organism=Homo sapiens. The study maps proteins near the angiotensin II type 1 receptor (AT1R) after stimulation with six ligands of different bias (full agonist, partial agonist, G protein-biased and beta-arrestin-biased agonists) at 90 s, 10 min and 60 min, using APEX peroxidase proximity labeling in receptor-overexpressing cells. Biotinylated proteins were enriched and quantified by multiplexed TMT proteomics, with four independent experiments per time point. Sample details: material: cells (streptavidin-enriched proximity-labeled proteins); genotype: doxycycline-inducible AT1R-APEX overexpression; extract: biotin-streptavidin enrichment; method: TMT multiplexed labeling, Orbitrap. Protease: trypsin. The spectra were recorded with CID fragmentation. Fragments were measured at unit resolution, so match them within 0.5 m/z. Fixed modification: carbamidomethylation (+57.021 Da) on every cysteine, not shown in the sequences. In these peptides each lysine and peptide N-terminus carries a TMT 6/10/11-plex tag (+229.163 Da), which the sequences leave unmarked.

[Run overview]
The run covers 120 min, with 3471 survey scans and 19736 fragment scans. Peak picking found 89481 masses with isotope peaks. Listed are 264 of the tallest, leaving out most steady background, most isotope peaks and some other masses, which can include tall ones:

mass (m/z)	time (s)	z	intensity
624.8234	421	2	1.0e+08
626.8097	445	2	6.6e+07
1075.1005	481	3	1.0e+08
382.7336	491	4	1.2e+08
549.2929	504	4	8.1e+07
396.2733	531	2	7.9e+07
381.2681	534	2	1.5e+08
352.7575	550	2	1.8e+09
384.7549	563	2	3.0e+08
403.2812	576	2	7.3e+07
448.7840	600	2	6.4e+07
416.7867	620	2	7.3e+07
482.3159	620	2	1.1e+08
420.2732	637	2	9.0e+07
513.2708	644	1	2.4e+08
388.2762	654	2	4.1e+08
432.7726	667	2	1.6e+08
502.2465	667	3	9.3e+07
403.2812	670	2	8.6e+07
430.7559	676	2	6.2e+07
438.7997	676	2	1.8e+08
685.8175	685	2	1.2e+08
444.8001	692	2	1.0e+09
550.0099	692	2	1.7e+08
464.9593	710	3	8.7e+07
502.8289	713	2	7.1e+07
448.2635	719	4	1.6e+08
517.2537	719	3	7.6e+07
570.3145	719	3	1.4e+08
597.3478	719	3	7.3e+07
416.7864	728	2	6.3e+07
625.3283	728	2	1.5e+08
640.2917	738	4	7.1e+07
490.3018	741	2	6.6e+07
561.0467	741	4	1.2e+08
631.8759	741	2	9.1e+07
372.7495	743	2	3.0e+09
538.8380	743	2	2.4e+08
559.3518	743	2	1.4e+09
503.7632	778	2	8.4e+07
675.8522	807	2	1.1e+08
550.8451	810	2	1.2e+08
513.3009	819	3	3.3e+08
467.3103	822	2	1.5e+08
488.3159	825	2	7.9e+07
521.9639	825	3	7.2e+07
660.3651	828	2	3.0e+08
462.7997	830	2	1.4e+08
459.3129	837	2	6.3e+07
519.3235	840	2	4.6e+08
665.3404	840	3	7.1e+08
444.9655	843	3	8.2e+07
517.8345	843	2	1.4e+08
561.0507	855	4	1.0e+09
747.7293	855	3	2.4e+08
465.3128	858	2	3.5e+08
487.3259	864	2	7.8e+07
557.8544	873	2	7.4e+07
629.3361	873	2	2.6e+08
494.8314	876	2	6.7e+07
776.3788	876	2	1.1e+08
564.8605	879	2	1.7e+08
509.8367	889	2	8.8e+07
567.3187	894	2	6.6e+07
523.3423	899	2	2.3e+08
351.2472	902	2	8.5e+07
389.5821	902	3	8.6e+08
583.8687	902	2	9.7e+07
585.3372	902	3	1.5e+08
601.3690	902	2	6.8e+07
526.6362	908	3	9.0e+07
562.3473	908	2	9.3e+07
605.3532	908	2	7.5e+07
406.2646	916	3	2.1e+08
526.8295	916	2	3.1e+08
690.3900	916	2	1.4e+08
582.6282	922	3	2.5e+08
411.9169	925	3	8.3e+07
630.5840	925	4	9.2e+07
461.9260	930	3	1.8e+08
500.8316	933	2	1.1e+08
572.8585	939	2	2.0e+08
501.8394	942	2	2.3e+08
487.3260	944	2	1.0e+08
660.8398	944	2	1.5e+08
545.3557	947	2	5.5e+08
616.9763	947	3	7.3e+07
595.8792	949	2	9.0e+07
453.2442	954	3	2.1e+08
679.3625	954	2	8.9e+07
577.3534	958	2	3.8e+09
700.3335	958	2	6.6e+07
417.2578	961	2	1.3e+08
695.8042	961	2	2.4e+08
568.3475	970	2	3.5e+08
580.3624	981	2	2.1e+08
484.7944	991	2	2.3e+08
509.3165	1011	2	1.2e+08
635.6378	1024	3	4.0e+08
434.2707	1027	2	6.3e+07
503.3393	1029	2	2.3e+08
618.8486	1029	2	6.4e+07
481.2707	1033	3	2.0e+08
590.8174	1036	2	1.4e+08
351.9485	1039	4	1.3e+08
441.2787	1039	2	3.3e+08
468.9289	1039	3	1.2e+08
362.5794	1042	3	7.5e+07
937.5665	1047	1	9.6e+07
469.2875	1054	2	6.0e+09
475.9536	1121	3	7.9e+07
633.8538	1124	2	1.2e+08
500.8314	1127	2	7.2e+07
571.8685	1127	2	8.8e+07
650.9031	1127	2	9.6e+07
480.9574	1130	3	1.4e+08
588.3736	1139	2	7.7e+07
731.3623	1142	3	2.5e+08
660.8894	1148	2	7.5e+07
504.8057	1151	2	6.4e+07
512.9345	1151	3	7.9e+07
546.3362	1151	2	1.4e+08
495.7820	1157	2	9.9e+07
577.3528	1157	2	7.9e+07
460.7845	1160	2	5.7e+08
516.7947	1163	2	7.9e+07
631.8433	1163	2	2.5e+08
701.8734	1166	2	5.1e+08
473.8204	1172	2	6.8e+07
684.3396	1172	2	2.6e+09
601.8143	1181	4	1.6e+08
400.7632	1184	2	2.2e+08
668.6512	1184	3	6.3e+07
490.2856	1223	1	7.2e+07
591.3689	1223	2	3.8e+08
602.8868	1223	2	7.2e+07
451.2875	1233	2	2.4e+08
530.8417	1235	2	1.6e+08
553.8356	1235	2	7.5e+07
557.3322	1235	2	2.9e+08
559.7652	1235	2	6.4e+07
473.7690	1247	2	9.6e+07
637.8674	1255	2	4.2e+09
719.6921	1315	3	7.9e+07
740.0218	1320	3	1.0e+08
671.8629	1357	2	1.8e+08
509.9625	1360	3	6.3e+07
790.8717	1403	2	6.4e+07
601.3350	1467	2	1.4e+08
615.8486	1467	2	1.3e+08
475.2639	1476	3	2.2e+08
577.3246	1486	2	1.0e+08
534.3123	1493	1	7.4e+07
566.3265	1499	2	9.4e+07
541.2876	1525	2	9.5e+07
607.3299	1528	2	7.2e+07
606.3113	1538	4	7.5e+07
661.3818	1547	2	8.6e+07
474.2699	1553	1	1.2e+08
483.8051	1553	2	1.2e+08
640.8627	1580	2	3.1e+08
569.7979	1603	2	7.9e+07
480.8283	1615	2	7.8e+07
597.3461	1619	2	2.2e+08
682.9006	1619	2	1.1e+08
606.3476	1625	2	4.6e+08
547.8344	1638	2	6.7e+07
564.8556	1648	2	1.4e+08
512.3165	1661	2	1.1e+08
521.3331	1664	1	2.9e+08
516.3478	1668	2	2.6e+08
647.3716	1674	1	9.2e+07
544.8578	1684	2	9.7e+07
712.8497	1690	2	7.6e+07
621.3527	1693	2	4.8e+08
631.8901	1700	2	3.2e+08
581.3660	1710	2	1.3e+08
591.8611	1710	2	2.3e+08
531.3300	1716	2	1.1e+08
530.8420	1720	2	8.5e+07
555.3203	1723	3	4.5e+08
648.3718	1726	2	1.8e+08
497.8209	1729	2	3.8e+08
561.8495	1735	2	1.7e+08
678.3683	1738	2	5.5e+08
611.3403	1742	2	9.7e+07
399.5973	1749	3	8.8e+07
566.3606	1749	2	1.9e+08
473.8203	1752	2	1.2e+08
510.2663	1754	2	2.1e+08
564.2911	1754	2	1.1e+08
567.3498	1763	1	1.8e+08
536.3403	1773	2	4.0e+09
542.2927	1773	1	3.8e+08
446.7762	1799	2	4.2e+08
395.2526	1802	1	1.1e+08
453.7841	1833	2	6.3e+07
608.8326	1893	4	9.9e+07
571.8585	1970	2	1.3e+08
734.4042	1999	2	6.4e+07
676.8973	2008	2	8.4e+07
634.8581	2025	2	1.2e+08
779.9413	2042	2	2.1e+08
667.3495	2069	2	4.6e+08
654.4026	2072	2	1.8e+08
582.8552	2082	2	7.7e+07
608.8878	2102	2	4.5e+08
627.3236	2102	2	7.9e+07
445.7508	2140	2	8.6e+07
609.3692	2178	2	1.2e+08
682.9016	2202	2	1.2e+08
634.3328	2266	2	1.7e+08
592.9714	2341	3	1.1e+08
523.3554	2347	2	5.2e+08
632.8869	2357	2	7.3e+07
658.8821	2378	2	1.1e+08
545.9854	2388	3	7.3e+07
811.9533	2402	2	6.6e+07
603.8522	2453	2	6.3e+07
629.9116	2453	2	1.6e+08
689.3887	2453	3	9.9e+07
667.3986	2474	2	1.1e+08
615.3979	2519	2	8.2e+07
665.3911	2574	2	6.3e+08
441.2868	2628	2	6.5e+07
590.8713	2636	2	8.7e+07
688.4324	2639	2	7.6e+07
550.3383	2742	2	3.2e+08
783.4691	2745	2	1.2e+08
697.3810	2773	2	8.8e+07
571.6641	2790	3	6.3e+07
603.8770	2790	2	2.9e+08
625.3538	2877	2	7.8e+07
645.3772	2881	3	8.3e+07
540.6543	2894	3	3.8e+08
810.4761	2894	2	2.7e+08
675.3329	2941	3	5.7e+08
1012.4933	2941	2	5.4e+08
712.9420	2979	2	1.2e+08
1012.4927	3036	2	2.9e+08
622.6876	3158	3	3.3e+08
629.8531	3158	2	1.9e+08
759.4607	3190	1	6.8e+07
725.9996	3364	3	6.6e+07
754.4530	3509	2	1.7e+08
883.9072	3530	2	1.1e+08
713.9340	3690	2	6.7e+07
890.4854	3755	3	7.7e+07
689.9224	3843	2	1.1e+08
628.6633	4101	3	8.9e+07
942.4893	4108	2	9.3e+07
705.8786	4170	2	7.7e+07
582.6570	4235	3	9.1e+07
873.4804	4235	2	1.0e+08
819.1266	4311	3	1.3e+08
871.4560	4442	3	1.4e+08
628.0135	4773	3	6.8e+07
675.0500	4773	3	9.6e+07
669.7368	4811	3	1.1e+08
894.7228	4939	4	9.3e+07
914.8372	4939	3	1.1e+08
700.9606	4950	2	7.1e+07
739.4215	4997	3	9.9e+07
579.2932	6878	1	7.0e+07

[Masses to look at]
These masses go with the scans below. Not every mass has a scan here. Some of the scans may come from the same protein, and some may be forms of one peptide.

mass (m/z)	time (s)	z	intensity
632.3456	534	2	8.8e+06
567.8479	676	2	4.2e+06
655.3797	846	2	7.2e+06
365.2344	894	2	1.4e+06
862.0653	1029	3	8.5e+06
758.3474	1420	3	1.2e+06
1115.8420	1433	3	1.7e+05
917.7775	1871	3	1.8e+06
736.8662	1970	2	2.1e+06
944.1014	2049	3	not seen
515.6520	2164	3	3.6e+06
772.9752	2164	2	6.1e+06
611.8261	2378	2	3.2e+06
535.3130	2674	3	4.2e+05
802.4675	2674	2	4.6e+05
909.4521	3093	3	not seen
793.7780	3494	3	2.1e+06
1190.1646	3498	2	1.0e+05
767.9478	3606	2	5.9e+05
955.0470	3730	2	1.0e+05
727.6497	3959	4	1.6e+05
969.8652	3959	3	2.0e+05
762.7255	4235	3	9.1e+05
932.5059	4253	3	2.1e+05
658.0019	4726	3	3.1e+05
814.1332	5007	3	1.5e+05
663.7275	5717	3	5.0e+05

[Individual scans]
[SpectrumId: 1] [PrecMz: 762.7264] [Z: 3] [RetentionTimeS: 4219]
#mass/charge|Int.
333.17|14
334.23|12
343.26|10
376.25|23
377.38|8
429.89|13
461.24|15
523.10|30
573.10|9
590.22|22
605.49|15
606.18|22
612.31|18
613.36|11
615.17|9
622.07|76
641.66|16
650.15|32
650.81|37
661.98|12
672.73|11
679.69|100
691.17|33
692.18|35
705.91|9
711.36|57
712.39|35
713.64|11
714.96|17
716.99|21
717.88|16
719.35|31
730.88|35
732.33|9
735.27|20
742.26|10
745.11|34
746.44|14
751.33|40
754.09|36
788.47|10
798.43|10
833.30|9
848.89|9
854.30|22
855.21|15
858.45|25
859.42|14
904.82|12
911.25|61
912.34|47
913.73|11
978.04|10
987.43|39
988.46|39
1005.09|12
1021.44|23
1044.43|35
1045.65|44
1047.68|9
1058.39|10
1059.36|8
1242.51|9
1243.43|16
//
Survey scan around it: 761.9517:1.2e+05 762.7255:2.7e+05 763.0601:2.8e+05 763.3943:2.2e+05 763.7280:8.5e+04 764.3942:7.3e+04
Ion assignments:
| m/z | ion |
|---|---|
| 333.17 | y3 |
| 461.24 | y4 |
| 590.22 | y5 |
| 691.17 | y6 |
| 854.30 | y7 |
| 911.25 | y8 |
| 1058.39 | y9 |
| 1242.51 | y11 |
| 622.07 | y11++ |
| 650.15 | y12++ |
| 714.96 | y13++ |
| 788.47 | y14++ |
| 343.26 | b1 |
| 612.31 | b4 |
| 711.36 | b5 |
| 858.45 | b6 |
| 987.43 | b7 |
| 1044.43 | b8 |
| 615.17 | b10++ |
| 716.99 | b12++ |
| 798.43 | b13++ |
| 848.89 | b14++ |
| 573.10 | y10++ or y5-NH3 |
| 855.21 | y7 13C |
| 859.42 | b6 13C |
| 1059.36 | y9 13C |
Match: LPTAVFEGPSFGYTEQSAR
Conf.: 0.99
Also possible: none
From: Dystrobrevin alpha (DTNA, Q9Y4J8)

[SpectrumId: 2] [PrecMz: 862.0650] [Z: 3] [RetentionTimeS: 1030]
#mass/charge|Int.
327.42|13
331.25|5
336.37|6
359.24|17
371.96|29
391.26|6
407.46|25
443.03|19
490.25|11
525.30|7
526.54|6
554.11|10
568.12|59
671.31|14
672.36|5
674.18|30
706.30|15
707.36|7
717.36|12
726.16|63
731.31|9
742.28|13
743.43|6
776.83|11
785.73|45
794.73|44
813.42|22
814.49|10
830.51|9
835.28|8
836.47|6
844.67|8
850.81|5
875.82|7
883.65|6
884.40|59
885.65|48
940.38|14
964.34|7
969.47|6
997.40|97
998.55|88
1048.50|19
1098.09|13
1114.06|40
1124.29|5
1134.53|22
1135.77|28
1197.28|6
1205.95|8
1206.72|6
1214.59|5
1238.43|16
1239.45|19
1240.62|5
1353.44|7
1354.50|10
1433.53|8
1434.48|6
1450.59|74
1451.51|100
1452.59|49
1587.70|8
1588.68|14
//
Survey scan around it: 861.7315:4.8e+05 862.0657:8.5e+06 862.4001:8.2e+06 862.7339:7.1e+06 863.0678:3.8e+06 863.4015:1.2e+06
Ion assignments:
| m/z | ion |
|---|---|
| 391.26 | y3 |
| 490.25 | y4 |
| 706.30 | y6 |
| 835.28 | y7 |
| 964.34 | y8 |
| 1124.29 | y9 |
| 1238.43 | y10 |
| 1353.44 | y11 |
| 1450.59 | y12 |
| 726.16 | y12++ |
| 1587.70 | y13 |
| 794.73 | y13++ |
| 850.81 | y14++ |
| 359.24 | b1 |
| 671.31 | b4 |
| 742.28 | b5 |
| 813.42 | b6 |
| 884.40 | b7 |
| 997.40 | b8 |
| 1134.53 | b9 |
| 674.18 | b11++ |
| 731.31 | b12++ |
| 875.82 | b14++ |
| 940.38 | b15++ |
| 1205.95 | b20++ |
| 1433.53 | y12-NH3 |
| 525.30 | b3-H2O |
| 1214.59 | b10-NH3 |
| 331.25 | a1 |
| 969.47 | a8 |
| 672.36 | b4 13C |
| 707.36 | y6 13C |
| 743.43 | b5 13C |
| 814.49 | b6 13C |
| 1434.48 | y12-NH3 13C |
Match: EPSQAAAIHPDNCEESEVSER
Conf.: 0.99
Also possible: none
From: Protein Niban 1 (NIBAN1, Q9BZQ8)

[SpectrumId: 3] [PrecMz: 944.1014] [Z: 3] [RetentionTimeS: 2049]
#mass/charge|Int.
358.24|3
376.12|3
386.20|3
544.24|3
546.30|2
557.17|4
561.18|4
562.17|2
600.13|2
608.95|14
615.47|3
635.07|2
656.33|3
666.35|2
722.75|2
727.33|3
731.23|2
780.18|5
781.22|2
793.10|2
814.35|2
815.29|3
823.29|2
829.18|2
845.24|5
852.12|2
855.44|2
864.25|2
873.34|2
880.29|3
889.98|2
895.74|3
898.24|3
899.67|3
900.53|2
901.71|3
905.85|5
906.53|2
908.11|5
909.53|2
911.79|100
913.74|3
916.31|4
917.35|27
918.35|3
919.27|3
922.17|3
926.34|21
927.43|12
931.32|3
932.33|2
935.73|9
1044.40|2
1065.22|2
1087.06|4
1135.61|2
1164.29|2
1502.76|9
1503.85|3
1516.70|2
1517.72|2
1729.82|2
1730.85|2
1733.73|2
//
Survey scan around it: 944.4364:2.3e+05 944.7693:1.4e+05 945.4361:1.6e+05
Ion assignments:
| m/z | ion |
|---|---|
| 376.12 | y1 |
| 931.32 | y6 |
| 608.95 | y8++ |
| 666.35 | y9++ |
| 780.18 | y11++ |
| 561.18 | b3 |
| 358.24 | y1-H2O |
| 919.27 | y13-H2O++ |
| 908.11 | y14-H3PO4++ |
| 1044.40 | b8-H3PO4 |
| 901.71 | b14-H3PO4++ |
| 911.79 | precursor-H3PO4+++ |
| 562.17 | b3 13C |
| 932.33 | y6 13C |
Match: DTDVEEGS[+79.9663]EVEDERPAWNSK
Conf.: 0.95
Also possible: none
From: Sodium-dependent neutral amino acid transporter B(0)AT2 (SLC6A15, Q9H2J7)

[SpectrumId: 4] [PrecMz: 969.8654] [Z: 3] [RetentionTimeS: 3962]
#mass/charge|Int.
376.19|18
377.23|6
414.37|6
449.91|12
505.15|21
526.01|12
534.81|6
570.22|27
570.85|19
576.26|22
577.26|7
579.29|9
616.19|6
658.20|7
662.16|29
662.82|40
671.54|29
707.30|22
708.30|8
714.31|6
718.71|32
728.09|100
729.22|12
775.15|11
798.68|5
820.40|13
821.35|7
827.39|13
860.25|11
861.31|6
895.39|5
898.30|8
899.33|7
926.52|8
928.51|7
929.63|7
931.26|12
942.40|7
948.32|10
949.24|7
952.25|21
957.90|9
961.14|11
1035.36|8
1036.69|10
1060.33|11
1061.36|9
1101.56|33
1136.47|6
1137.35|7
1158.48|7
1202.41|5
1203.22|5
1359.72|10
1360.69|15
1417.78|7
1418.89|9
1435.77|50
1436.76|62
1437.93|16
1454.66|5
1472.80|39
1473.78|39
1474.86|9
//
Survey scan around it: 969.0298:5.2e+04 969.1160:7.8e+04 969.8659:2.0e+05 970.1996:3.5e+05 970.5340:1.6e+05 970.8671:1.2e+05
Ion assignments:
| m/z | ion |
|---|---|
| 376.19 | y1 |
| 505.15 | y2 |
| 576.26 | y3 |
| 707.30 | y4 |
| 820.40 | y5 |
| 948.32 | y6 |
| 1136.47 | y8 |
| 1435.77 | y11 |
| 718.71 | y11++ |
| 775.15 | y12++ |
| 714.31 | b6 |
| 827.39 | b7 |
| 898.30 | b8 |
| 449.91 | b8++ |
| 579.29 | b11++ |
| 1359.72 | b13 |
| 1472.80 | b14 |
| 1101.56 | b21++ |
| 671.54 | b13-H2O++ |
| 1454.66 | b14-H2O |
| 728.09 | b14-H2O++ |
| 1035.36 | y7 or b20-H2O++ |
| 377.23 | y1 13C |
| 577.26 | y3 13C |
| 708.30 | y4 13C |
| 821.35 | y5 13C |
| 949.24 | y6 13C |
| 1473.78 | b14 13C |
Match: ATSGPAIASTATTLPTTTSQLMAEK
Conf.: 0.99
Also possible: none
From: Uncharacterized protein C6orf132 (C6orf132, Q5T0Z8)

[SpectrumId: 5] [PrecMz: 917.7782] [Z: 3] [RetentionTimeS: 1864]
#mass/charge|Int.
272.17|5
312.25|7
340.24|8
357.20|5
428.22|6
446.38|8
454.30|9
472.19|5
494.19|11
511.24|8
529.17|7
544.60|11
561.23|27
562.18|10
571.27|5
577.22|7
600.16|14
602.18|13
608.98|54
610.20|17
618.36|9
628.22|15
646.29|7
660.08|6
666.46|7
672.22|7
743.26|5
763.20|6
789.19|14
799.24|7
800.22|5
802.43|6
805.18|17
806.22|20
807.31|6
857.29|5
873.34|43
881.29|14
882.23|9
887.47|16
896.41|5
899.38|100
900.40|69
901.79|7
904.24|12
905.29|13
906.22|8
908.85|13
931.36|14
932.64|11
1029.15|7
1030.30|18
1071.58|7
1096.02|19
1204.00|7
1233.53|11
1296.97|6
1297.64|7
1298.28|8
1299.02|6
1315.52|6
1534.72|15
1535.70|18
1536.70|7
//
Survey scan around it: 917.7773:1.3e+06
Ion assignments:
| m/z | ion |
|---|---|
| 577.22 | y3 |
| 931.36 | y6 |
| 544.60 | y7++ |
| 608.98 | y8++ |
| 666.46 | y9++ |
| 1096.02 | y17++ |
| 561.23 | b3 |
| 660.08 | b4 |
| 789.19 | b5 |
| 1534.72 | b12 |
| 428.22 | b2-H2O |
| 446.38 | b2 or y2-NH3 |
| 562.18 | b3 13C |
| 1535.70 | b12 13C |
Match: DTDVEEGSEVEDERPAWNSK with an M+1 precursor
Conf.: 0.99
Also possible: none
From: Sodium-dependent neutral amino acid transporter B(0)AT2 (SLC6A15, Q9H2J7)

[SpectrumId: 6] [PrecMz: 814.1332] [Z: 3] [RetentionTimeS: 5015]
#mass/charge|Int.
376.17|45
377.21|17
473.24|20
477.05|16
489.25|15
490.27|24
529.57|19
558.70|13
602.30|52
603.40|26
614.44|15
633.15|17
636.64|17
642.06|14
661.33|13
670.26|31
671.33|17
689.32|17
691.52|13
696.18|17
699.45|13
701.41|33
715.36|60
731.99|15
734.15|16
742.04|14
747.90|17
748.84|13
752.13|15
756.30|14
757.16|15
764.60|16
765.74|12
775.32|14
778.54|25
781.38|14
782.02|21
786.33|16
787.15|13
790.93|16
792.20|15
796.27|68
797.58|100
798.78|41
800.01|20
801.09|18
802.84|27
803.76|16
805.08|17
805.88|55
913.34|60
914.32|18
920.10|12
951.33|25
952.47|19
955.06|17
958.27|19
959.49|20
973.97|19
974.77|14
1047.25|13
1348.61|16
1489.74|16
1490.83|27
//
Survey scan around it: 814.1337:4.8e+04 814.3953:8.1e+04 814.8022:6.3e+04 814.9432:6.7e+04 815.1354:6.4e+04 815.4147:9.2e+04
Ion assignments:
| m/z | ion |
|---|---|
| 376.17 | y1 |
| 489.25 | y2 |
| 602.30 | y3 |
| 951.33 | y6 |
| 742.04 | y11++ |
| 756.30 | b5 |
| 958.27 | b7 |
| 696.18 | b11++ |
| 1489.74 | b12 |
| 920.10 | b15++ |
| 614.44 | b10++ or y15+++ |
| 377.21 | y1 13C |
| 603.40 | y3 13C |
| 952.47 | y6 13C |
Match: QELGVSDVLGYVHPDLLK
Conf.: 0.90
Also possible: none
From: Transmembrane protein 127 (TMEM127, O75204)

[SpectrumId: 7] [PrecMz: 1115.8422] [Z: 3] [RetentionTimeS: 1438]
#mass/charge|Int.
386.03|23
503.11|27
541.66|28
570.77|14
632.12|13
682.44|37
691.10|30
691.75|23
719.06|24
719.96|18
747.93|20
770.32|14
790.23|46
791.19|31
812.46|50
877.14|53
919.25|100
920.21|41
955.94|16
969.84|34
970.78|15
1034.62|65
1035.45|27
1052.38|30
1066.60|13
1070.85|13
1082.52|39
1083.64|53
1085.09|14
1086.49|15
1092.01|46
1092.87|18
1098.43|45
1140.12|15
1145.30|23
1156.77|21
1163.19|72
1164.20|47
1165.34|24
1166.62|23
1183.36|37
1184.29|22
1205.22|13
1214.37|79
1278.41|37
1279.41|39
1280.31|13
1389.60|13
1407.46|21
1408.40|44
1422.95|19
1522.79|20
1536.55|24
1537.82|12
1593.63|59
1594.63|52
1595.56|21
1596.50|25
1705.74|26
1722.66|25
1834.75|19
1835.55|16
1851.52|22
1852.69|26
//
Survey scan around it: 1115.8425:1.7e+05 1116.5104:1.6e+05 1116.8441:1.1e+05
Ion assignments:
| m/z | ion |
|---|---|
| 503.11 | y5 |
| 632.12 | y6 |
| 719.06 | y7 |
| 790.23 | y8 |
| 919.25 | y9 |
| 1163.19 | y11 |
| 1278.41 | y12 |
| 1407.46 | y13 |
| 1536.55 | y14 |
| 1593.63 | y15 |
| 1722.66 | y16 |
| 1851.52 | y17 |
| 386.03 | b1 |
| 1082.52 | b9 |
| 541.66 | b9++ |
| 1183.36 | b10 |
| 691.10 | b12++ |
| 747.93 | b13++ |
| 812.46 | b14++ |
| 877.14 | b15++ |
| 969.84 | b17++ |
| 1034.62 | b18++ |
| 1092.01 | b19++ |
| 1156.77 | b20++ |
| 1214.37 | b21++ |
| 1145.30 | y11-H2O |
| 1422.95 | y28-H2O++ |
| 1166.62 | b10-NH3 |
| 1205.22 | b21-H2O++ |
| 920.21 | y9 13C |
| 1164.20 | y11 13C |
| 1184.29 | b10 13C |
| 1594.63 | y15 13C |
| 1852.69 | y17 13C |
Match: RPGASPTGETPTIEEGEEDEDEASEAEGAR
Conf.: 0.99
Also possible: none
From: Anion exchange protein 2 (SLC4A2, P04920)

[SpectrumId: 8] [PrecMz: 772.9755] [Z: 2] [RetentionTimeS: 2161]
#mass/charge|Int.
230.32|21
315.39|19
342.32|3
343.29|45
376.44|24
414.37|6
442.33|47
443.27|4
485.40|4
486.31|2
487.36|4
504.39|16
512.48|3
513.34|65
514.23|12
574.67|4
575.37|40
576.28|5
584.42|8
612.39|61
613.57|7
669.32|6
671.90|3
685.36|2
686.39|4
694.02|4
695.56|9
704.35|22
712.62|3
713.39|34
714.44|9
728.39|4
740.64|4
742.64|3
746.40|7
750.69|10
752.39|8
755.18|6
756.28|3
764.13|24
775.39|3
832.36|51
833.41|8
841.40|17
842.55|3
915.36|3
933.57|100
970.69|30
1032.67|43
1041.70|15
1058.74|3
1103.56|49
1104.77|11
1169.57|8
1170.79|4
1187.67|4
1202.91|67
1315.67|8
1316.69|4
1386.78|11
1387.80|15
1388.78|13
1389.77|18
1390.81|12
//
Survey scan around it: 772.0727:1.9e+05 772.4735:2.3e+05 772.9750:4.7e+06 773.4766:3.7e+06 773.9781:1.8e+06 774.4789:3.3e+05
Ion assignments:
| m/z | ion |
|---|---|
| 376.44 | y1 |
| 504.39 | y2 |
| 575.37 | y3 |
| 704.35 | y4 |
| 775.39 | y5 |
| 832.36 | y6 |
| 933.57 | y7 |
| 1032.67 | y8 |
| 1103.56 | y9 |
| 1202.91 | y10 |
| 343.29 | b1 |
| 442.33 | b2 |
| 513.34 | b3 |
| 612.39 | b4 |
| 713.39 | b5 |
| 841.40 | b7 |
| 970.69 | b8 |
| 1041.70 | b9 |
| 1169.57 | b10 |
| 487.36 | y2-NH3 |
| 686.39 | y4-H2O |
| 915.36 | y7-H2O |
| 695.56 | b5-H2O |
| 752.39 | b6-H2O |
| 315.39 | a1 |
| 414.37 | a2 |
| 485.40 | a3 |
| 584.42 | a4 |
| 764.13 | precursor-H2O++ |
| 443.27 | b2 13C |
| 514.23 | b3 13C |
| 576.28 | y3 13C |
| 613.57 | b4 13C |
| 714.44 | b5 13C |
| 833.41 | y6 13C |
| 842.55 | b7 13C |
Match: IVAVTGAEAQK
Conf.: 0.99
Also possible: none
From: Alanine--tRNA ligase, cytoplasmic (AARS1, P49588)

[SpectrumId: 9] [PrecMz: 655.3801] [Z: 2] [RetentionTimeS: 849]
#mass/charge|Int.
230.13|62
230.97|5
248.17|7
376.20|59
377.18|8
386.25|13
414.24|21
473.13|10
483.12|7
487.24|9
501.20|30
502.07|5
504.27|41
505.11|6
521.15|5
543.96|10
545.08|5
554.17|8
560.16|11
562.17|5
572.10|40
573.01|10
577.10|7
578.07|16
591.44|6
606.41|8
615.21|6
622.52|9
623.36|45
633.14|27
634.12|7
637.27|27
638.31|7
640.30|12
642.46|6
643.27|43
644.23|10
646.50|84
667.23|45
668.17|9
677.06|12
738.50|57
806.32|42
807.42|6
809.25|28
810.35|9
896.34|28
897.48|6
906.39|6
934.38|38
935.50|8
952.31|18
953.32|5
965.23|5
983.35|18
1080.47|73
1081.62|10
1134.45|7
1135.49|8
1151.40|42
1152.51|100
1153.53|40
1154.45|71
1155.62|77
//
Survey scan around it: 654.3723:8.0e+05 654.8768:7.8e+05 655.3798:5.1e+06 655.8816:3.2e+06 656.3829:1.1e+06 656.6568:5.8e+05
Ion assignments:
| m/z | ion |
|---|---|
| 376.20 | y1 |
| 504.27 | y2 |
| 667.23 | y3 |
| 738.50 | y4 |
| 809.25 | y5 |
| 896.34 | y6 |
| 983.35 | y7 |
| 414.24 | b2 |
| 501.20 | b3 |
| 572.10 | b4 |
| 643.27 | b5 |
| 806.32 | b6 |
| 934.38 | b7 |
| 487.24 | y2-NH3 |
| 483.12 | b3-H2O |
| 554.17 | b4-H2O |
| 386.25 | a2 |
| 473.13 | a3 |
| 615.21 | a5 |
| 906.39 | a7 |
| 646.50 | precursor-H2O++ |
| 377.18 | y1 13C |
| 502.07 | b3 13C |
| 505.11 | y2 13C |
| 573.01 | b4 13C |
| 644.23 | b5 13C |
| 668.17 | y3 13C |
| 807.42 | b6 13C |
| 810.35 | y5 13C |
| 897.48 | y6 13C |
| 935.50 | b7 13C |
Match: PSSAAYQK
Conf.: 0.99
Also possible: none
From: Syndecan-2 (SDC2, P34741)

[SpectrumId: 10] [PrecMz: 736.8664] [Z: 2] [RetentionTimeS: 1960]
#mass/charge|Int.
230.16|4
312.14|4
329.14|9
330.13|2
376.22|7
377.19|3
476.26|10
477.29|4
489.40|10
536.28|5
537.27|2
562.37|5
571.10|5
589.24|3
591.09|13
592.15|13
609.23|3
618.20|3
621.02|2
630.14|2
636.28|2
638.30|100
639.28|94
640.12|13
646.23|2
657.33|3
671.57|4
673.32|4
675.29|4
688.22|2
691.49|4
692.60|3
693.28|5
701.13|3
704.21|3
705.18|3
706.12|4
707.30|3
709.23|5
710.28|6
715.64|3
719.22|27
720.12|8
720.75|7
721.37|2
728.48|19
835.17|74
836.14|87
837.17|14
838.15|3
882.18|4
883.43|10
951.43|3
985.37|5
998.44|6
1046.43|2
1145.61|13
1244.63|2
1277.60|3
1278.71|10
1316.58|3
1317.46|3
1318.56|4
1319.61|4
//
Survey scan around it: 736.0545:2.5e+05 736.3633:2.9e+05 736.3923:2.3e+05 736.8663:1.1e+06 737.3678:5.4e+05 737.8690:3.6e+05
Ion assignments:
| m/z | ion |
|---|---|
| 329.14 | y3 |
| 638.30 | y6 |
| 476.26 | b2 |
| 591.09 | b3 |
| 835.17 | b5 |
| 312.14 | y3-NH3 |
| 477.29 | b2 13C |
Match: MDDEDPLVPGR
Conf.: 0.90
Also possible: none
From: Non-receptor tyrosine-protein kinase TYK2 (TYK2, P29597)

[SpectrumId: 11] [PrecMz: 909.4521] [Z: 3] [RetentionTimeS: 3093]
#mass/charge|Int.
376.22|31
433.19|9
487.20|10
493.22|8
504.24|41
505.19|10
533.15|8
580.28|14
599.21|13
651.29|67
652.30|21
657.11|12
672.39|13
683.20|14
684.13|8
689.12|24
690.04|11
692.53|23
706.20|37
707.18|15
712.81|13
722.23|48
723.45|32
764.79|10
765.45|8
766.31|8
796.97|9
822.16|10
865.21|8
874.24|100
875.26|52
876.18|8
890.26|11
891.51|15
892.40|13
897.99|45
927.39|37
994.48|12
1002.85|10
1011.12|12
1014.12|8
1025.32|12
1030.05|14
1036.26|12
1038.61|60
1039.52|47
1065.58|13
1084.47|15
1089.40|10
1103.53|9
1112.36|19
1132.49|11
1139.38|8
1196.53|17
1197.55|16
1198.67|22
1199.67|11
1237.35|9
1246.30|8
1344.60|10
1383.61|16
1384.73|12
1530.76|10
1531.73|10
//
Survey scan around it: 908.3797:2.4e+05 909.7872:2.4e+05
Ion assignments:
| m/z | ion |
|---|---|
| 376.22 | y1 |
| 504.24 | y2 |
| 651.29 | y3 |
| 722.23 | y4 |
| 1196.53 | y8 |
| 672.39 | y9++ |
| 764.79 | y12++ |
| 822.16 | y13++ |
| 927.39 | y15++ |
| 1011.12 | y17++ |
| 706.20 | b4 |
| 874.24 | b6 |
| 1084.47 | b8 |
| 1383.61 | b12 |
| 692.53 | b12++ |
| 1530.76 | b13 |
| 766.31 | b13++ |
| 1002.85 | b17++ |
| 1038.61 | b18++ |
| 487.20 | y2-NH3 |
| 1198.67 | y20++ or b9 |
| 505.19 | y2 13C |
| 652.30 | y3 13C |
| 707.18 | b4 13C |
| 875.26 | b6 13C |
| 1384.73 | b12 13C |
| 1531.73 | b13 13C |
Match: TCTNPAPLNGGAFCEGQAFQK
Conf.: 0.99
Also possible: none
From: Netrin receptor UNC5B (UNC5B, Q8IZJ1)

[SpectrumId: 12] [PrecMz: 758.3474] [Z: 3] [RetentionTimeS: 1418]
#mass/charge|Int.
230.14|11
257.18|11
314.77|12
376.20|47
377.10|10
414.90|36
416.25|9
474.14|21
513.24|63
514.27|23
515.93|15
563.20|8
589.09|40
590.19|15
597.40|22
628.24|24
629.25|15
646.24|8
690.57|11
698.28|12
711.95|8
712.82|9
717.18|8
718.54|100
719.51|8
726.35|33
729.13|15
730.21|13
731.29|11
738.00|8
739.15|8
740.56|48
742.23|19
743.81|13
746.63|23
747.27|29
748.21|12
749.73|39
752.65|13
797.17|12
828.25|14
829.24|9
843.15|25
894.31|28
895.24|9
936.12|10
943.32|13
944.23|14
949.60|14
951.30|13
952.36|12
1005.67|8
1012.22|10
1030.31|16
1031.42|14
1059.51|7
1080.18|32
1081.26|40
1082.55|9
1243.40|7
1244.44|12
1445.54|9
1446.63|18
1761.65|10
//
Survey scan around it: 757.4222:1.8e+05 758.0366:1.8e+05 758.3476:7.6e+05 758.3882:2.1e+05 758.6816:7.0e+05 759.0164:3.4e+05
Ion assignments:
| m/z | ion |
|---|---|
| 376.20 | y1 |
| 513.24 | y2 |
| 257.18 | y2++ |
| 628.24 | y3 |
| 314.77 | y3++ |
| 828.25 | y5 |
| 414.90 | y5++ |
| 943.32 | y6 |
| 1030.31 | y7 |
| 515.93 | y7++ |
| 597.40 | y8++ |
| 690.57 | y10++ |
| 843.15 | y13++ |
| 474.14 | b2 |
| 589.09 | b3 |
| 646.24 | b4 |
| 747.27 | b5 |
| 894.31 | b6 |
| 951.30 | b7 |
| 1243.40 | b9 |
| 1445.54 | b11 |
| 749.73 | b12-H2O++ |
| 949.60 | b15++ or y15-NH3++ |
| 752.65 | precursor-H2O+++ |
| 377.10 | y1 13C |
| 514.27 | y2 13C |
| 590.19 | b3 13C |
| 748.21 | b5 13C |
| 829.24 | y5 13C |
| 895.24 | b6 13C |
Match: EDDGTFGEYSDAEDHK
Conf.: 0.99
Also possible: none
From: Neuronal cell adhesion molecule (NRCAM, Q92823)

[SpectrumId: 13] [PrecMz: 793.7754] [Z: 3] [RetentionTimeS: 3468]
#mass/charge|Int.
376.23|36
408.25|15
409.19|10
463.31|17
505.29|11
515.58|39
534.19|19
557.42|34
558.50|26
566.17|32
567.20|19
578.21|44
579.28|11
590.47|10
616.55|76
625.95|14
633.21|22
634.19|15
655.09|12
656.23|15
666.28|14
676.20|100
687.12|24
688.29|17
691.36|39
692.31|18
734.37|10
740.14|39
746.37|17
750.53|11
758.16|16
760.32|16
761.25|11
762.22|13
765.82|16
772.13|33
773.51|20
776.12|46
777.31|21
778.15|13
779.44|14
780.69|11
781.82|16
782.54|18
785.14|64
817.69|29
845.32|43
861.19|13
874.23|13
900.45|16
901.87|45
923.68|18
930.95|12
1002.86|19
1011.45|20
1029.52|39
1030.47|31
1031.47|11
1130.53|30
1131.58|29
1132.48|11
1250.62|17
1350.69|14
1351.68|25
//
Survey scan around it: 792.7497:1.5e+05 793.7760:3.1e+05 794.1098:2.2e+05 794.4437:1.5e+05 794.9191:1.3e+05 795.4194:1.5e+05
Ion assignments:
| m/z | ion |
|---|---|
| 376.23 | y1 |
| 463.31 | y2 |
| 534.19 | y3 |
| 633.21 | y4 |
| 746.37 | y5 |
| 861.19 | y6 |
| 1011.45 | y16++ |
| 740.14 | b4 |
| 691.36 | b10++ |
| 817.69 | b12++ |
| 874.23 | b13++ |
| 923.68 | b14++ |
| 656.23 | y10++ or b9++ |
Match: EPHFQSLLEAHDIVASK
Conf.: 0.99
Also possible: none
From: Protein PALS2 (PALS2, Q9NZW5)

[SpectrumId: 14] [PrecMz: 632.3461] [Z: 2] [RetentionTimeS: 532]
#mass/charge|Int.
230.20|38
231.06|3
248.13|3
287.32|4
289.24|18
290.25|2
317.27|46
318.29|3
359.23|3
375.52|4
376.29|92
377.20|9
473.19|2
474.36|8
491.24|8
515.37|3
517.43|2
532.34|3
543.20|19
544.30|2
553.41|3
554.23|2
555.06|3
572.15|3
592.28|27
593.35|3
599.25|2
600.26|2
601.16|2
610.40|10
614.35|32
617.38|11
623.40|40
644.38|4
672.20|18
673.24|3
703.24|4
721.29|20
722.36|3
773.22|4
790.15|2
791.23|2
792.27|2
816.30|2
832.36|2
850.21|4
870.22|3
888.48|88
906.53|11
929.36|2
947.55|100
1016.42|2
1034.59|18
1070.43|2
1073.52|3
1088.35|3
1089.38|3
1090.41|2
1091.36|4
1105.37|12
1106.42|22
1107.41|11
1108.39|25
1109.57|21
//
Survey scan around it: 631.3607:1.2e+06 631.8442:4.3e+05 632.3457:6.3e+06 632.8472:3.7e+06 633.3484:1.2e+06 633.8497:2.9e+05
Ion assignments:
| m/z | ion |
|---|---|
| 376.29 | y1 |
| 491.24 | y2 |
| 592.28 | y3 |
| 721.29 | y4 |
| 947.55 | y6 |
| 474.36 | y6++ |
| 317.27 | b1 |
| 543.20 | b3 |
| 672.20 | b4 |
| 773.22 | b5 |
| 888.48 | b6 |
| 359.23 | y1-NH3 |
| 473.19 | y2-H2O |
| 703.24 | y4-H2O |
| 832.36 | y5-H2O |
| 929.36 | y6-H2O |
| 870.22 | b6-H2O |
| 289.24 | a1 |
| 515.37 | a3 |
| 644.38 | a4 |
| 623.40 | precursor-H2O++ |
| 377.20 | y1 13C |
| 544.30 | b3 13C |
| 593.35 | y3 13C |
| 673.24 | b4 13C |
| 722.36 | y4 13C |
Match: SPEETDK
Conf.: 0.99
Also possible: none
From: Syndecan-2 (SDC2, P34741)

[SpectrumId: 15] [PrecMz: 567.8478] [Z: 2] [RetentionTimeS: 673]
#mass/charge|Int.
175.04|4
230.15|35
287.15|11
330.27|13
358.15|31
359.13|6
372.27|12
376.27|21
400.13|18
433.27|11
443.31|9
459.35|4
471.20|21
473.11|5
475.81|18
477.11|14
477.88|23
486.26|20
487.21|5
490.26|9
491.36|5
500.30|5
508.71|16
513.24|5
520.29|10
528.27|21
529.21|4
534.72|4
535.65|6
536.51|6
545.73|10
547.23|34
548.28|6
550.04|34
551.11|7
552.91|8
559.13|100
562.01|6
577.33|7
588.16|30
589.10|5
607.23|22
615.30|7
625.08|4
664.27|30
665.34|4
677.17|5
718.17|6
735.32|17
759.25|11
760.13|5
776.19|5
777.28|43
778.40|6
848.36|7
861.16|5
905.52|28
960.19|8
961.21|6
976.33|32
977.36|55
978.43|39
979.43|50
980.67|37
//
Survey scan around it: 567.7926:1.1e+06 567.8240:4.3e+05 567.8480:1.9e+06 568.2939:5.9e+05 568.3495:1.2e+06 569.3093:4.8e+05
Ion assignments:
| m/z | ion |
|---|---|
| 376.27 | y1 |
| 433.27 | y2 |
| 520.29 | y3 |
| 607.23 | y4 |
| 735.32 | y5 |
| 848.36 | y6 |
| 287.15 | b1 |
| 400.13 | b2 |
| 528.27 | b3 |
| 615.30 | b4 |
| 759.25 | b6 |
| 358.15 | y1-H2O |
| 372.27 | a2 |
| 500.30 | a3 |
| 559.13 | precursor-H2O++ |
| 529.21 | b3 13C |
| 760.13 | b6 13C |
Match: GIQSSGK
Conf.: 0.98
Also possible: none
From: Sodium-dependent neutral amino acid transporter B(0)AT2 (SLC6A15, Q9H2J7) (or a close relative)

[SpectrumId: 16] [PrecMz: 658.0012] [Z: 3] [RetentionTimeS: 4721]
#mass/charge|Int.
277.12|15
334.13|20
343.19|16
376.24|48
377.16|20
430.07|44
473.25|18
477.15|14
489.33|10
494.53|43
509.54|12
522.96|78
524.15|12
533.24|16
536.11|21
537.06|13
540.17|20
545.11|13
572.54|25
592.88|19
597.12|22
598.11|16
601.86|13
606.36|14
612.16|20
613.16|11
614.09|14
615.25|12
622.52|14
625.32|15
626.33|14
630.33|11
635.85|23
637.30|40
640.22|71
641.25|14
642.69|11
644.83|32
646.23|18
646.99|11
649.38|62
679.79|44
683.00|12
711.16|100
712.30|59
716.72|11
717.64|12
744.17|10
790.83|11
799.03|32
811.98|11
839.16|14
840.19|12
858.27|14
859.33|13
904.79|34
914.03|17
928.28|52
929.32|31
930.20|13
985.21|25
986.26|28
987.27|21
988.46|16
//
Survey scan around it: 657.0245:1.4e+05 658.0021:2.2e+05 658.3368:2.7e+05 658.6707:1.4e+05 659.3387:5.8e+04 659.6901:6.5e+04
Against scan 1, this peptide measures about 314.18 Da lighter. Recurring here: that scan's b1, b4, b5, b6 and b12++. Moved by the same mass: scan 1's y7 to 540.17 (y4 here), y8 to 597.12 (y5 here), y9 to 744.17 (y6 here), y11 to 928.28 (y8 here).
Ion assignments:
| m/z | ion |
|---|---|
| 540.17 | y4 |
| 597.12 | y5 |
| 744.17 | y6 |
| 928.28 | y8 |
| 985.21 | y9 |
| 343.19 | b1 |
| 612.16 | b4 |
| 711.16 | b5 |
| 858.27 | b6 |
| 522.96 | b8++ |
| 716.72 | b12++ |
| 712.30 | b5 13C |
| 929.32 | y8 13C |
Match: LPTAVFEGPSFGYTEQ
Conf.: 0.99
Also possible: none
From: Dystrobrevin alpha (DTNA, Q9Y4J8)

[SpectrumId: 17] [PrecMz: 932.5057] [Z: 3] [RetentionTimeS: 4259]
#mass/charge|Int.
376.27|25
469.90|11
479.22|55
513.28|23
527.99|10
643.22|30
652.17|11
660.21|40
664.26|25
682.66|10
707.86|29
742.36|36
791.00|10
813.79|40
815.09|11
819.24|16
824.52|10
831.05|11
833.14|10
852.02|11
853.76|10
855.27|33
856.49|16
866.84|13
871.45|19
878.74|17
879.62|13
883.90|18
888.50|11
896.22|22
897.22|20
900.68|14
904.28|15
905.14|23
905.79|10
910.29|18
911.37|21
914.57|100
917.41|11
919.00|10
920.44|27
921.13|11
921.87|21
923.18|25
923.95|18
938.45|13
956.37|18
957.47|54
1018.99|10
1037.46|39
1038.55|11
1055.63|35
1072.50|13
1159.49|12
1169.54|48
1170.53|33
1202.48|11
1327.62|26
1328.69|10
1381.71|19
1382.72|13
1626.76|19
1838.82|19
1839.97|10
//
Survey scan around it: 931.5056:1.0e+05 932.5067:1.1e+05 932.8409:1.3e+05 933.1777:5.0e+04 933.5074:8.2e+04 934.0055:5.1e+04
Ion assignments:
| m/z | ion |
|---|---|
| 376.27 | y1 |
| 513.28 | y2 |
| 660.21 | y3 |
| 957.47 | y6 |
| 479.22 | y6++ |
| 1072.50 | y7 |
| 1159.49 | y8 |
| 1327.62 | y10 |
| 664.26 | y10++ |
| 707.86 | y11++ |
| 1626.76 | y13 |
| 813.79 | y13++ |
| 643.22 | b4 |
| 742.36 | b5 |
| 855.27 | b6 |
| 956.37 | b7 |
| 1055.63 | b8 |
| 1169.54 | b9 |
| 1381.71 | b11 |
| 819.24 | b14++ |
| 1838.82 | b16 |
| 938.45 | b7-H2O |
| 1037.46 | b8-H2O |
| 920.44 | y15++ or b16++ |
| 1170.53 | b9 13C |
| 1328.69 | y10 13C |
| 1382.72 | b11 13C |
| 1839.97 | b16 13C |
Match: NLADVLTVNPDSPASDPTVFHK
Conf.: 0.99
Also possible: none
From: Non-receptor tyrosine-protein kinase TYK2 (TYK2, P29597)

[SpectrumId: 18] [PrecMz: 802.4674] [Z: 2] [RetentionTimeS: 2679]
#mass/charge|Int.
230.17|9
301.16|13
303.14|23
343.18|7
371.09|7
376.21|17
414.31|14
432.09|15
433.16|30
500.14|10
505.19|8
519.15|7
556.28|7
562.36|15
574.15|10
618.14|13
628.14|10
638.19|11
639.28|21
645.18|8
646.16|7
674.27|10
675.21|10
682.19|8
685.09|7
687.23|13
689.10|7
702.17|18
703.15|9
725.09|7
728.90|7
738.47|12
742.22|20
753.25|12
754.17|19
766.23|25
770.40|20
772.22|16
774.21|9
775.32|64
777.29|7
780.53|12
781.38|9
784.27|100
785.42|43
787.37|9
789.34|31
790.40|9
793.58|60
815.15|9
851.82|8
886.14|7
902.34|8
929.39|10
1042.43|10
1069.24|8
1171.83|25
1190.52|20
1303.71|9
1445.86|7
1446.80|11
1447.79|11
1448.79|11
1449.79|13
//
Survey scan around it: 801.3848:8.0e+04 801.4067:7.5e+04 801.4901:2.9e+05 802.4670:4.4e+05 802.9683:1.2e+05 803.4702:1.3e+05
Ion assignments:
| m/z | ion |
|---|---|
| 376.21 | y1 |
| 433.16 | y2 |
| 562.36 | y3 |
| 675.21 | y4 |
| 789.34 | y5 |
| 902.34 | y6 |
| 1190.52 | y8 |
| 1303.71 | y9 |
| 301.16 | b1 |
| 414.31 | b2 |
| 574.15 | b3 |
| 702.17 | b4 |
| 929.39 | b6 |
| 1042.43 | b7 |
| 556.28 | b3-H2O |
| 685.09 | b4-NH3 |
| 674.27 | a4 |
| 787.37 | a5 |
| 793.58 | precursor-H2O++ |
| 703.15 | b4 13C |
| 790.40 | y5 13C |
Match: AICQINLEGK
Conf.: 0.99
Also possible: none
From: PDZ and LIM domain protein 7 (PDLIM7, Q9NR12)

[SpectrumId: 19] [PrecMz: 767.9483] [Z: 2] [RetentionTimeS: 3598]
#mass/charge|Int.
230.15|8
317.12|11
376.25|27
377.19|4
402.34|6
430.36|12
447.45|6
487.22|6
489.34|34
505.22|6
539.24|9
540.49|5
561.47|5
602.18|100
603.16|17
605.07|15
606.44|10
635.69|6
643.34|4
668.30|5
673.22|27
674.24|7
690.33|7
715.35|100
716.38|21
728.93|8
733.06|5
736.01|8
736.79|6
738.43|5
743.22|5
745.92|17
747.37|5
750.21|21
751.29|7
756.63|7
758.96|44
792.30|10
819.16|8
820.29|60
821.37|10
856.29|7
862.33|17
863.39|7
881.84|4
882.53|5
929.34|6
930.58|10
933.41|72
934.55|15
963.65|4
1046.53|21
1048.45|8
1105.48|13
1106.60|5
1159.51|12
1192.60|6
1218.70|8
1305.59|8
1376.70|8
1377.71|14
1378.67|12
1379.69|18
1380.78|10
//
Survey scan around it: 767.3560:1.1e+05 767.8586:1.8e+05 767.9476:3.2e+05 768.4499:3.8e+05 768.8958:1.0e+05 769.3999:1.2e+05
Ion assignments:
| m/z | ion |
|---|---|
| 376.25 | y1 |
| 489.34 | y2 |
| 715.35 | y4 |
| 862.33 | y5 |
| 933.41 | y6 |
| 1048.45 | y7 |
| 1105.48 | y8 |
| 1218.70 | y9 |
| 317.12 | b1 |
| 430.36 | b2 |
| 487.22 | b3 |
| 602.18 | b4 |
| 673.22 | b5 |
| 820.29 | b6 |
| 1046.53 | b8 |
| 1159.51 | b9 |
| 402.34 | a2 |
| 792.30 | a6 |
| 758.96 | precursor-H2O++ |
| 377.19 | y1 13C |
| 603.16 | b4 13C |
| 674.24 | b5 13C |
| 716.38 | y4 13C |
| 821.37 | b6 13C |
| 863.39 | y5 13C |
| 934.55 | y6 13C |
| 1106.60 | y8 13C |
Match: SLGDAFPELK
Conf.: 0.99
Also possible: none
From: Alanine--tRNA ligase, cytoplasmic (AARS1, P49588)

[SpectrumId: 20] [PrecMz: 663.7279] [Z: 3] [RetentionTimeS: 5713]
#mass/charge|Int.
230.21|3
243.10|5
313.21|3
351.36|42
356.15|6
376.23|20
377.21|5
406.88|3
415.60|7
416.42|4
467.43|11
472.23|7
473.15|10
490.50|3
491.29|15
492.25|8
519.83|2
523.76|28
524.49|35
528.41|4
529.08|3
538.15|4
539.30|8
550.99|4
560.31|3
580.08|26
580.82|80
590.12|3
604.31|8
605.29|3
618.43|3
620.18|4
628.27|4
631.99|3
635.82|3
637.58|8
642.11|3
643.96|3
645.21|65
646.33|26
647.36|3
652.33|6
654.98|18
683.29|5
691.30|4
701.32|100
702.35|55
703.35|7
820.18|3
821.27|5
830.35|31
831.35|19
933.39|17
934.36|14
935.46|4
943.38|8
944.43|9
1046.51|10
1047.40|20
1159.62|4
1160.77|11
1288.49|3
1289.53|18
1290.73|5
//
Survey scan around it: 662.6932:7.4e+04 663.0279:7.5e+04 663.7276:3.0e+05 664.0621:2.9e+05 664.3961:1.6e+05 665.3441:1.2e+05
Ion assignments:
| m/z | ion |
|---|---|
| 376.23 | y1 |
| 491.29 | y2 |
| 604.31 | y3 |
| 701.32 | y4 |
| 351.36 | y4++ |
| 830.35 | y5 |
| 943.38 | y6 |
| 472.23 | y6++ |
| 933.39 | b7 |
| 467.43 | b7++ |
| 1046.51 | b8 |
| 523.76 | b8++ |
| 1159.62 | b9 |
| 580.82 | b9++ |
| 645.21 | b10++ |
| 473.15 | y2-H2O |
| 683.29 | y4-H2O |
| 635.82 | b10-H2O++ |
| 377.21 | y1 13C |
| 605.29 | y3 13C |
| 702.35 | y4 13C |
| 831.35 | y5 13C |
Match: SIFGDALLIEPLDK
Conf.: 0.99
Also possible: none
From: 1-phosphatidylinositol 4,5-bisphosphate phosphodiesterase beta-3 (PLCB3, Q01970)

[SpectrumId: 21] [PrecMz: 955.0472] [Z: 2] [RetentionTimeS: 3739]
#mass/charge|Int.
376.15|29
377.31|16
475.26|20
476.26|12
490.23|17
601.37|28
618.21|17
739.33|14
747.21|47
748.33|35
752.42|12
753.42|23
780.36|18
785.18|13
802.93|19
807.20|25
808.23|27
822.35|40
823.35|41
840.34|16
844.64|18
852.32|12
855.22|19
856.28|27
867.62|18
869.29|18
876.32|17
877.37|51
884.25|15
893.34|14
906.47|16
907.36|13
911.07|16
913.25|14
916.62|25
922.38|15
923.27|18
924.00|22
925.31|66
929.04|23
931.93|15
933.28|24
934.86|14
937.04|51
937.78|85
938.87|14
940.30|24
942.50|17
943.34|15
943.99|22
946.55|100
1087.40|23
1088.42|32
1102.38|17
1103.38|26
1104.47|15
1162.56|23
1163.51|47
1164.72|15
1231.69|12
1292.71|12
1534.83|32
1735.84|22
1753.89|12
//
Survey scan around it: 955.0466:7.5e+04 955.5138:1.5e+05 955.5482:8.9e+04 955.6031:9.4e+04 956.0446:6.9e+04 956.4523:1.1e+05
Ion assignments:
| m/z | ion |
|---|---|
| 376.15 | y1 |
| 475.26 | y2 |
| 822.35 | y5 |
| 1162.56 | y8 |
| 490.23 | b2 |
| 618.21 | b3 |
| 747.21 | b4 |
| 1087.40 | b7 |
| 601.37 | b3-NH3 |
Match: FLQEPQDAYIVK
Conf.: 0.99
Also possible: none
From: Netrin receptor UNC5B (UNC5B, Q8IZJ1)

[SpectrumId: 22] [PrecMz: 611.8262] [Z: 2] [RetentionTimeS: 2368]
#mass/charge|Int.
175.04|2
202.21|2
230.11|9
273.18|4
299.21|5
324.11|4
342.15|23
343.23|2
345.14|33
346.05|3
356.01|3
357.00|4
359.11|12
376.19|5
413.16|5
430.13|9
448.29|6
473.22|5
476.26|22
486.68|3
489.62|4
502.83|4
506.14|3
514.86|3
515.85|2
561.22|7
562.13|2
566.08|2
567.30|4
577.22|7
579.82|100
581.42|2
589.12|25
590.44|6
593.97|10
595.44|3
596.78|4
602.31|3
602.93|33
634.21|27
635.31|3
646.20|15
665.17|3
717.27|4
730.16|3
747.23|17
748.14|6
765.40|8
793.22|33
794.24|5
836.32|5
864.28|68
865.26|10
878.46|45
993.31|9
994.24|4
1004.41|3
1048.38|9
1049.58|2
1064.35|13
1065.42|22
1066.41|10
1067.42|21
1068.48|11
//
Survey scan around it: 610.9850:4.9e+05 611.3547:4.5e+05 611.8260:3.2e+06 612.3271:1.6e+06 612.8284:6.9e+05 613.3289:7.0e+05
Ion assignments:
| m/z | ion |
|---|---|
| 175.04 | y1 |
| 359.11 | y3 |
| 430.13 | y4 |
| 577.22 | y5 |
| 634.21 | y6 |
| 747.23 | y7 |
| 878.46 | y8 |
| 345.14 | b1 |
| 476.26 | b2 |
| 589.12 | b3 |
| 646.20 | b4 |
| 793.22 | b5 |
| 864.28 | b6 |
| 1048.38 | b8 |
| 342.15 | y3-NH3 |
| 413.16 | y4-NH3 |
| 561.22 | a3 |
| 836.32 | a6 |
| 602.93 | precursor-H2O++ |
| 635.31 | y6 13C |
| 748.14 | y7 13C |
| 794.24 | b5 13C |
| 865.26 | b6 13C |
Match: DMLGFAPSR
Conf.: 0.99
Also possible: none
From: Sodium-dependent neutral amino acid transporter B(0)AT2 (SLC6A15, Q9H2J7)

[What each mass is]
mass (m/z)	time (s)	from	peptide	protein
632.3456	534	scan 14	SPEETDK	SDC2
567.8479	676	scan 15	GIQSSGK	SLC6A15 (or a close relative)
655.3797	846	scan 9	PSSAAYQK	SDC2
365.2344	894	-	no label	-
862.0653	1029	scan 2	EPSQAAAIHPDNCEESEVSER	NIBAN1
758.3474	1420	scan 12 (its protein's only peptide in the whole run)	EDDGTFGEYSDAEDHK	NRCAM (rests on one peptide)
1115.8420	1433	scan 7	RPGASPTGETPTIEEGEEDEDEASEAEGAR	SLC4A2
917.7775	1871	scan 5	DTDVEEGSEVEDERPAWNSK with an M+1 precursor	SLC6A15
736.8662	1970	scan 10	MDDEDPLVPGR	TYK2
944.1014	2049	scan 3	DTDVEEGS[+79.9663]EVEDERPAWNSK	SLC6A15
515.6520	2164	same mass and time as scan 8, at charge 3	IVAVTGAEAQK	AARS1
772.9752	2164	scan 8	IVAVTGAEAQK	AARS1
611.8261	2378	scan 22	DMLGFAPSR	SLC6A15
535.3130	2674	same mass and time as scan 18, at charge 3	AICQINLEGK	PDLIM7
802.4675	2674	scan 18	AICQINLEGK	PDLIM7
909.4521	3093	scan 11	TCTNPAPLNGGAFCEGQAFQK	UNC5B
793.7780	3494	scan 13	EPHFQSLLEAHDIVASK	PALS2
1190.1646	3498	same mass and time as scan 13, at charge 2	EPHFQSLLEAHDIVASK	PALS2
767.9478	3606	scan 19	SLGDAFPELK	AARS1
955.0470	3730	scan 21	FLQEPQDAYIVK	UNC5B
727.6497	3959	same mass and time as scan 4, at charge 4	ATSGPAIASTATTLPTTTSQLMAEK	C6orf132
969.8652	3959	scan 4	ATSGPAIASTATTLPTTTSQLMAEK	C6orf132
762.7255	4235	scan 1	LPTAVFEGPSFGYTEQSAR	DTNA
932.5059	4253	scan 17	NLADVLTVNPDSPASDPTVFHK	TYK2
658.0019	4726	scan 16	LPTAVFEGPSFGYTEQ	DTNA
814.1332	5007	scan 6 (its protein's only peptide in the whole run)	QELGVSDVLGYVHPDLLK	TMEM127 (rests on one peptide)
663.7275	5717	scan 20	SIFGDALLIEPLDK	PLCB3

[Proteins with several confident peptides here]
- Scans 1 and 16: 2 peptides of Dystrobrevin alpha (DTNA, Q9Y4J8). These scans cover residues 177-195 of its 743 residues.
- Scans 3, 5, 15 and 22: 3 peptides of Sodium-dependent neutral amino acid transporter B(0)AT2 (SLC6A15, Q9H2J7). These scans cover residues 48-67, 246-252 and 559-567 of its 730 residues. 1 of the peptides could also come from a close relative.
- Scans 8 and 19: 2 peptides of Alanine--tRNA ligase, cytoplasmic (AARS1, P49588). These scans cover residues 356-365 and 752-762 of its 968 residues.
- Scans 9 and 14: 2 peptides of Syndecan-2 (SDC2, P34741). These scans cover residues 103-109 and 186-193 of its 201 residues.
- Scans 10 and 17: 2 peptides of Non-receptor tyrosine-protein kinase TYK2 (TYK2, P29597). These scans cover residues 621-631 and 873-894 of its 1187 residues.
- Scans 11 and 21: 2 peptides of Netrin receptor UNC5B (UNC5B, Q8IZJ1). These scans cover residues 50-61 and 272-292 of its 945 residues.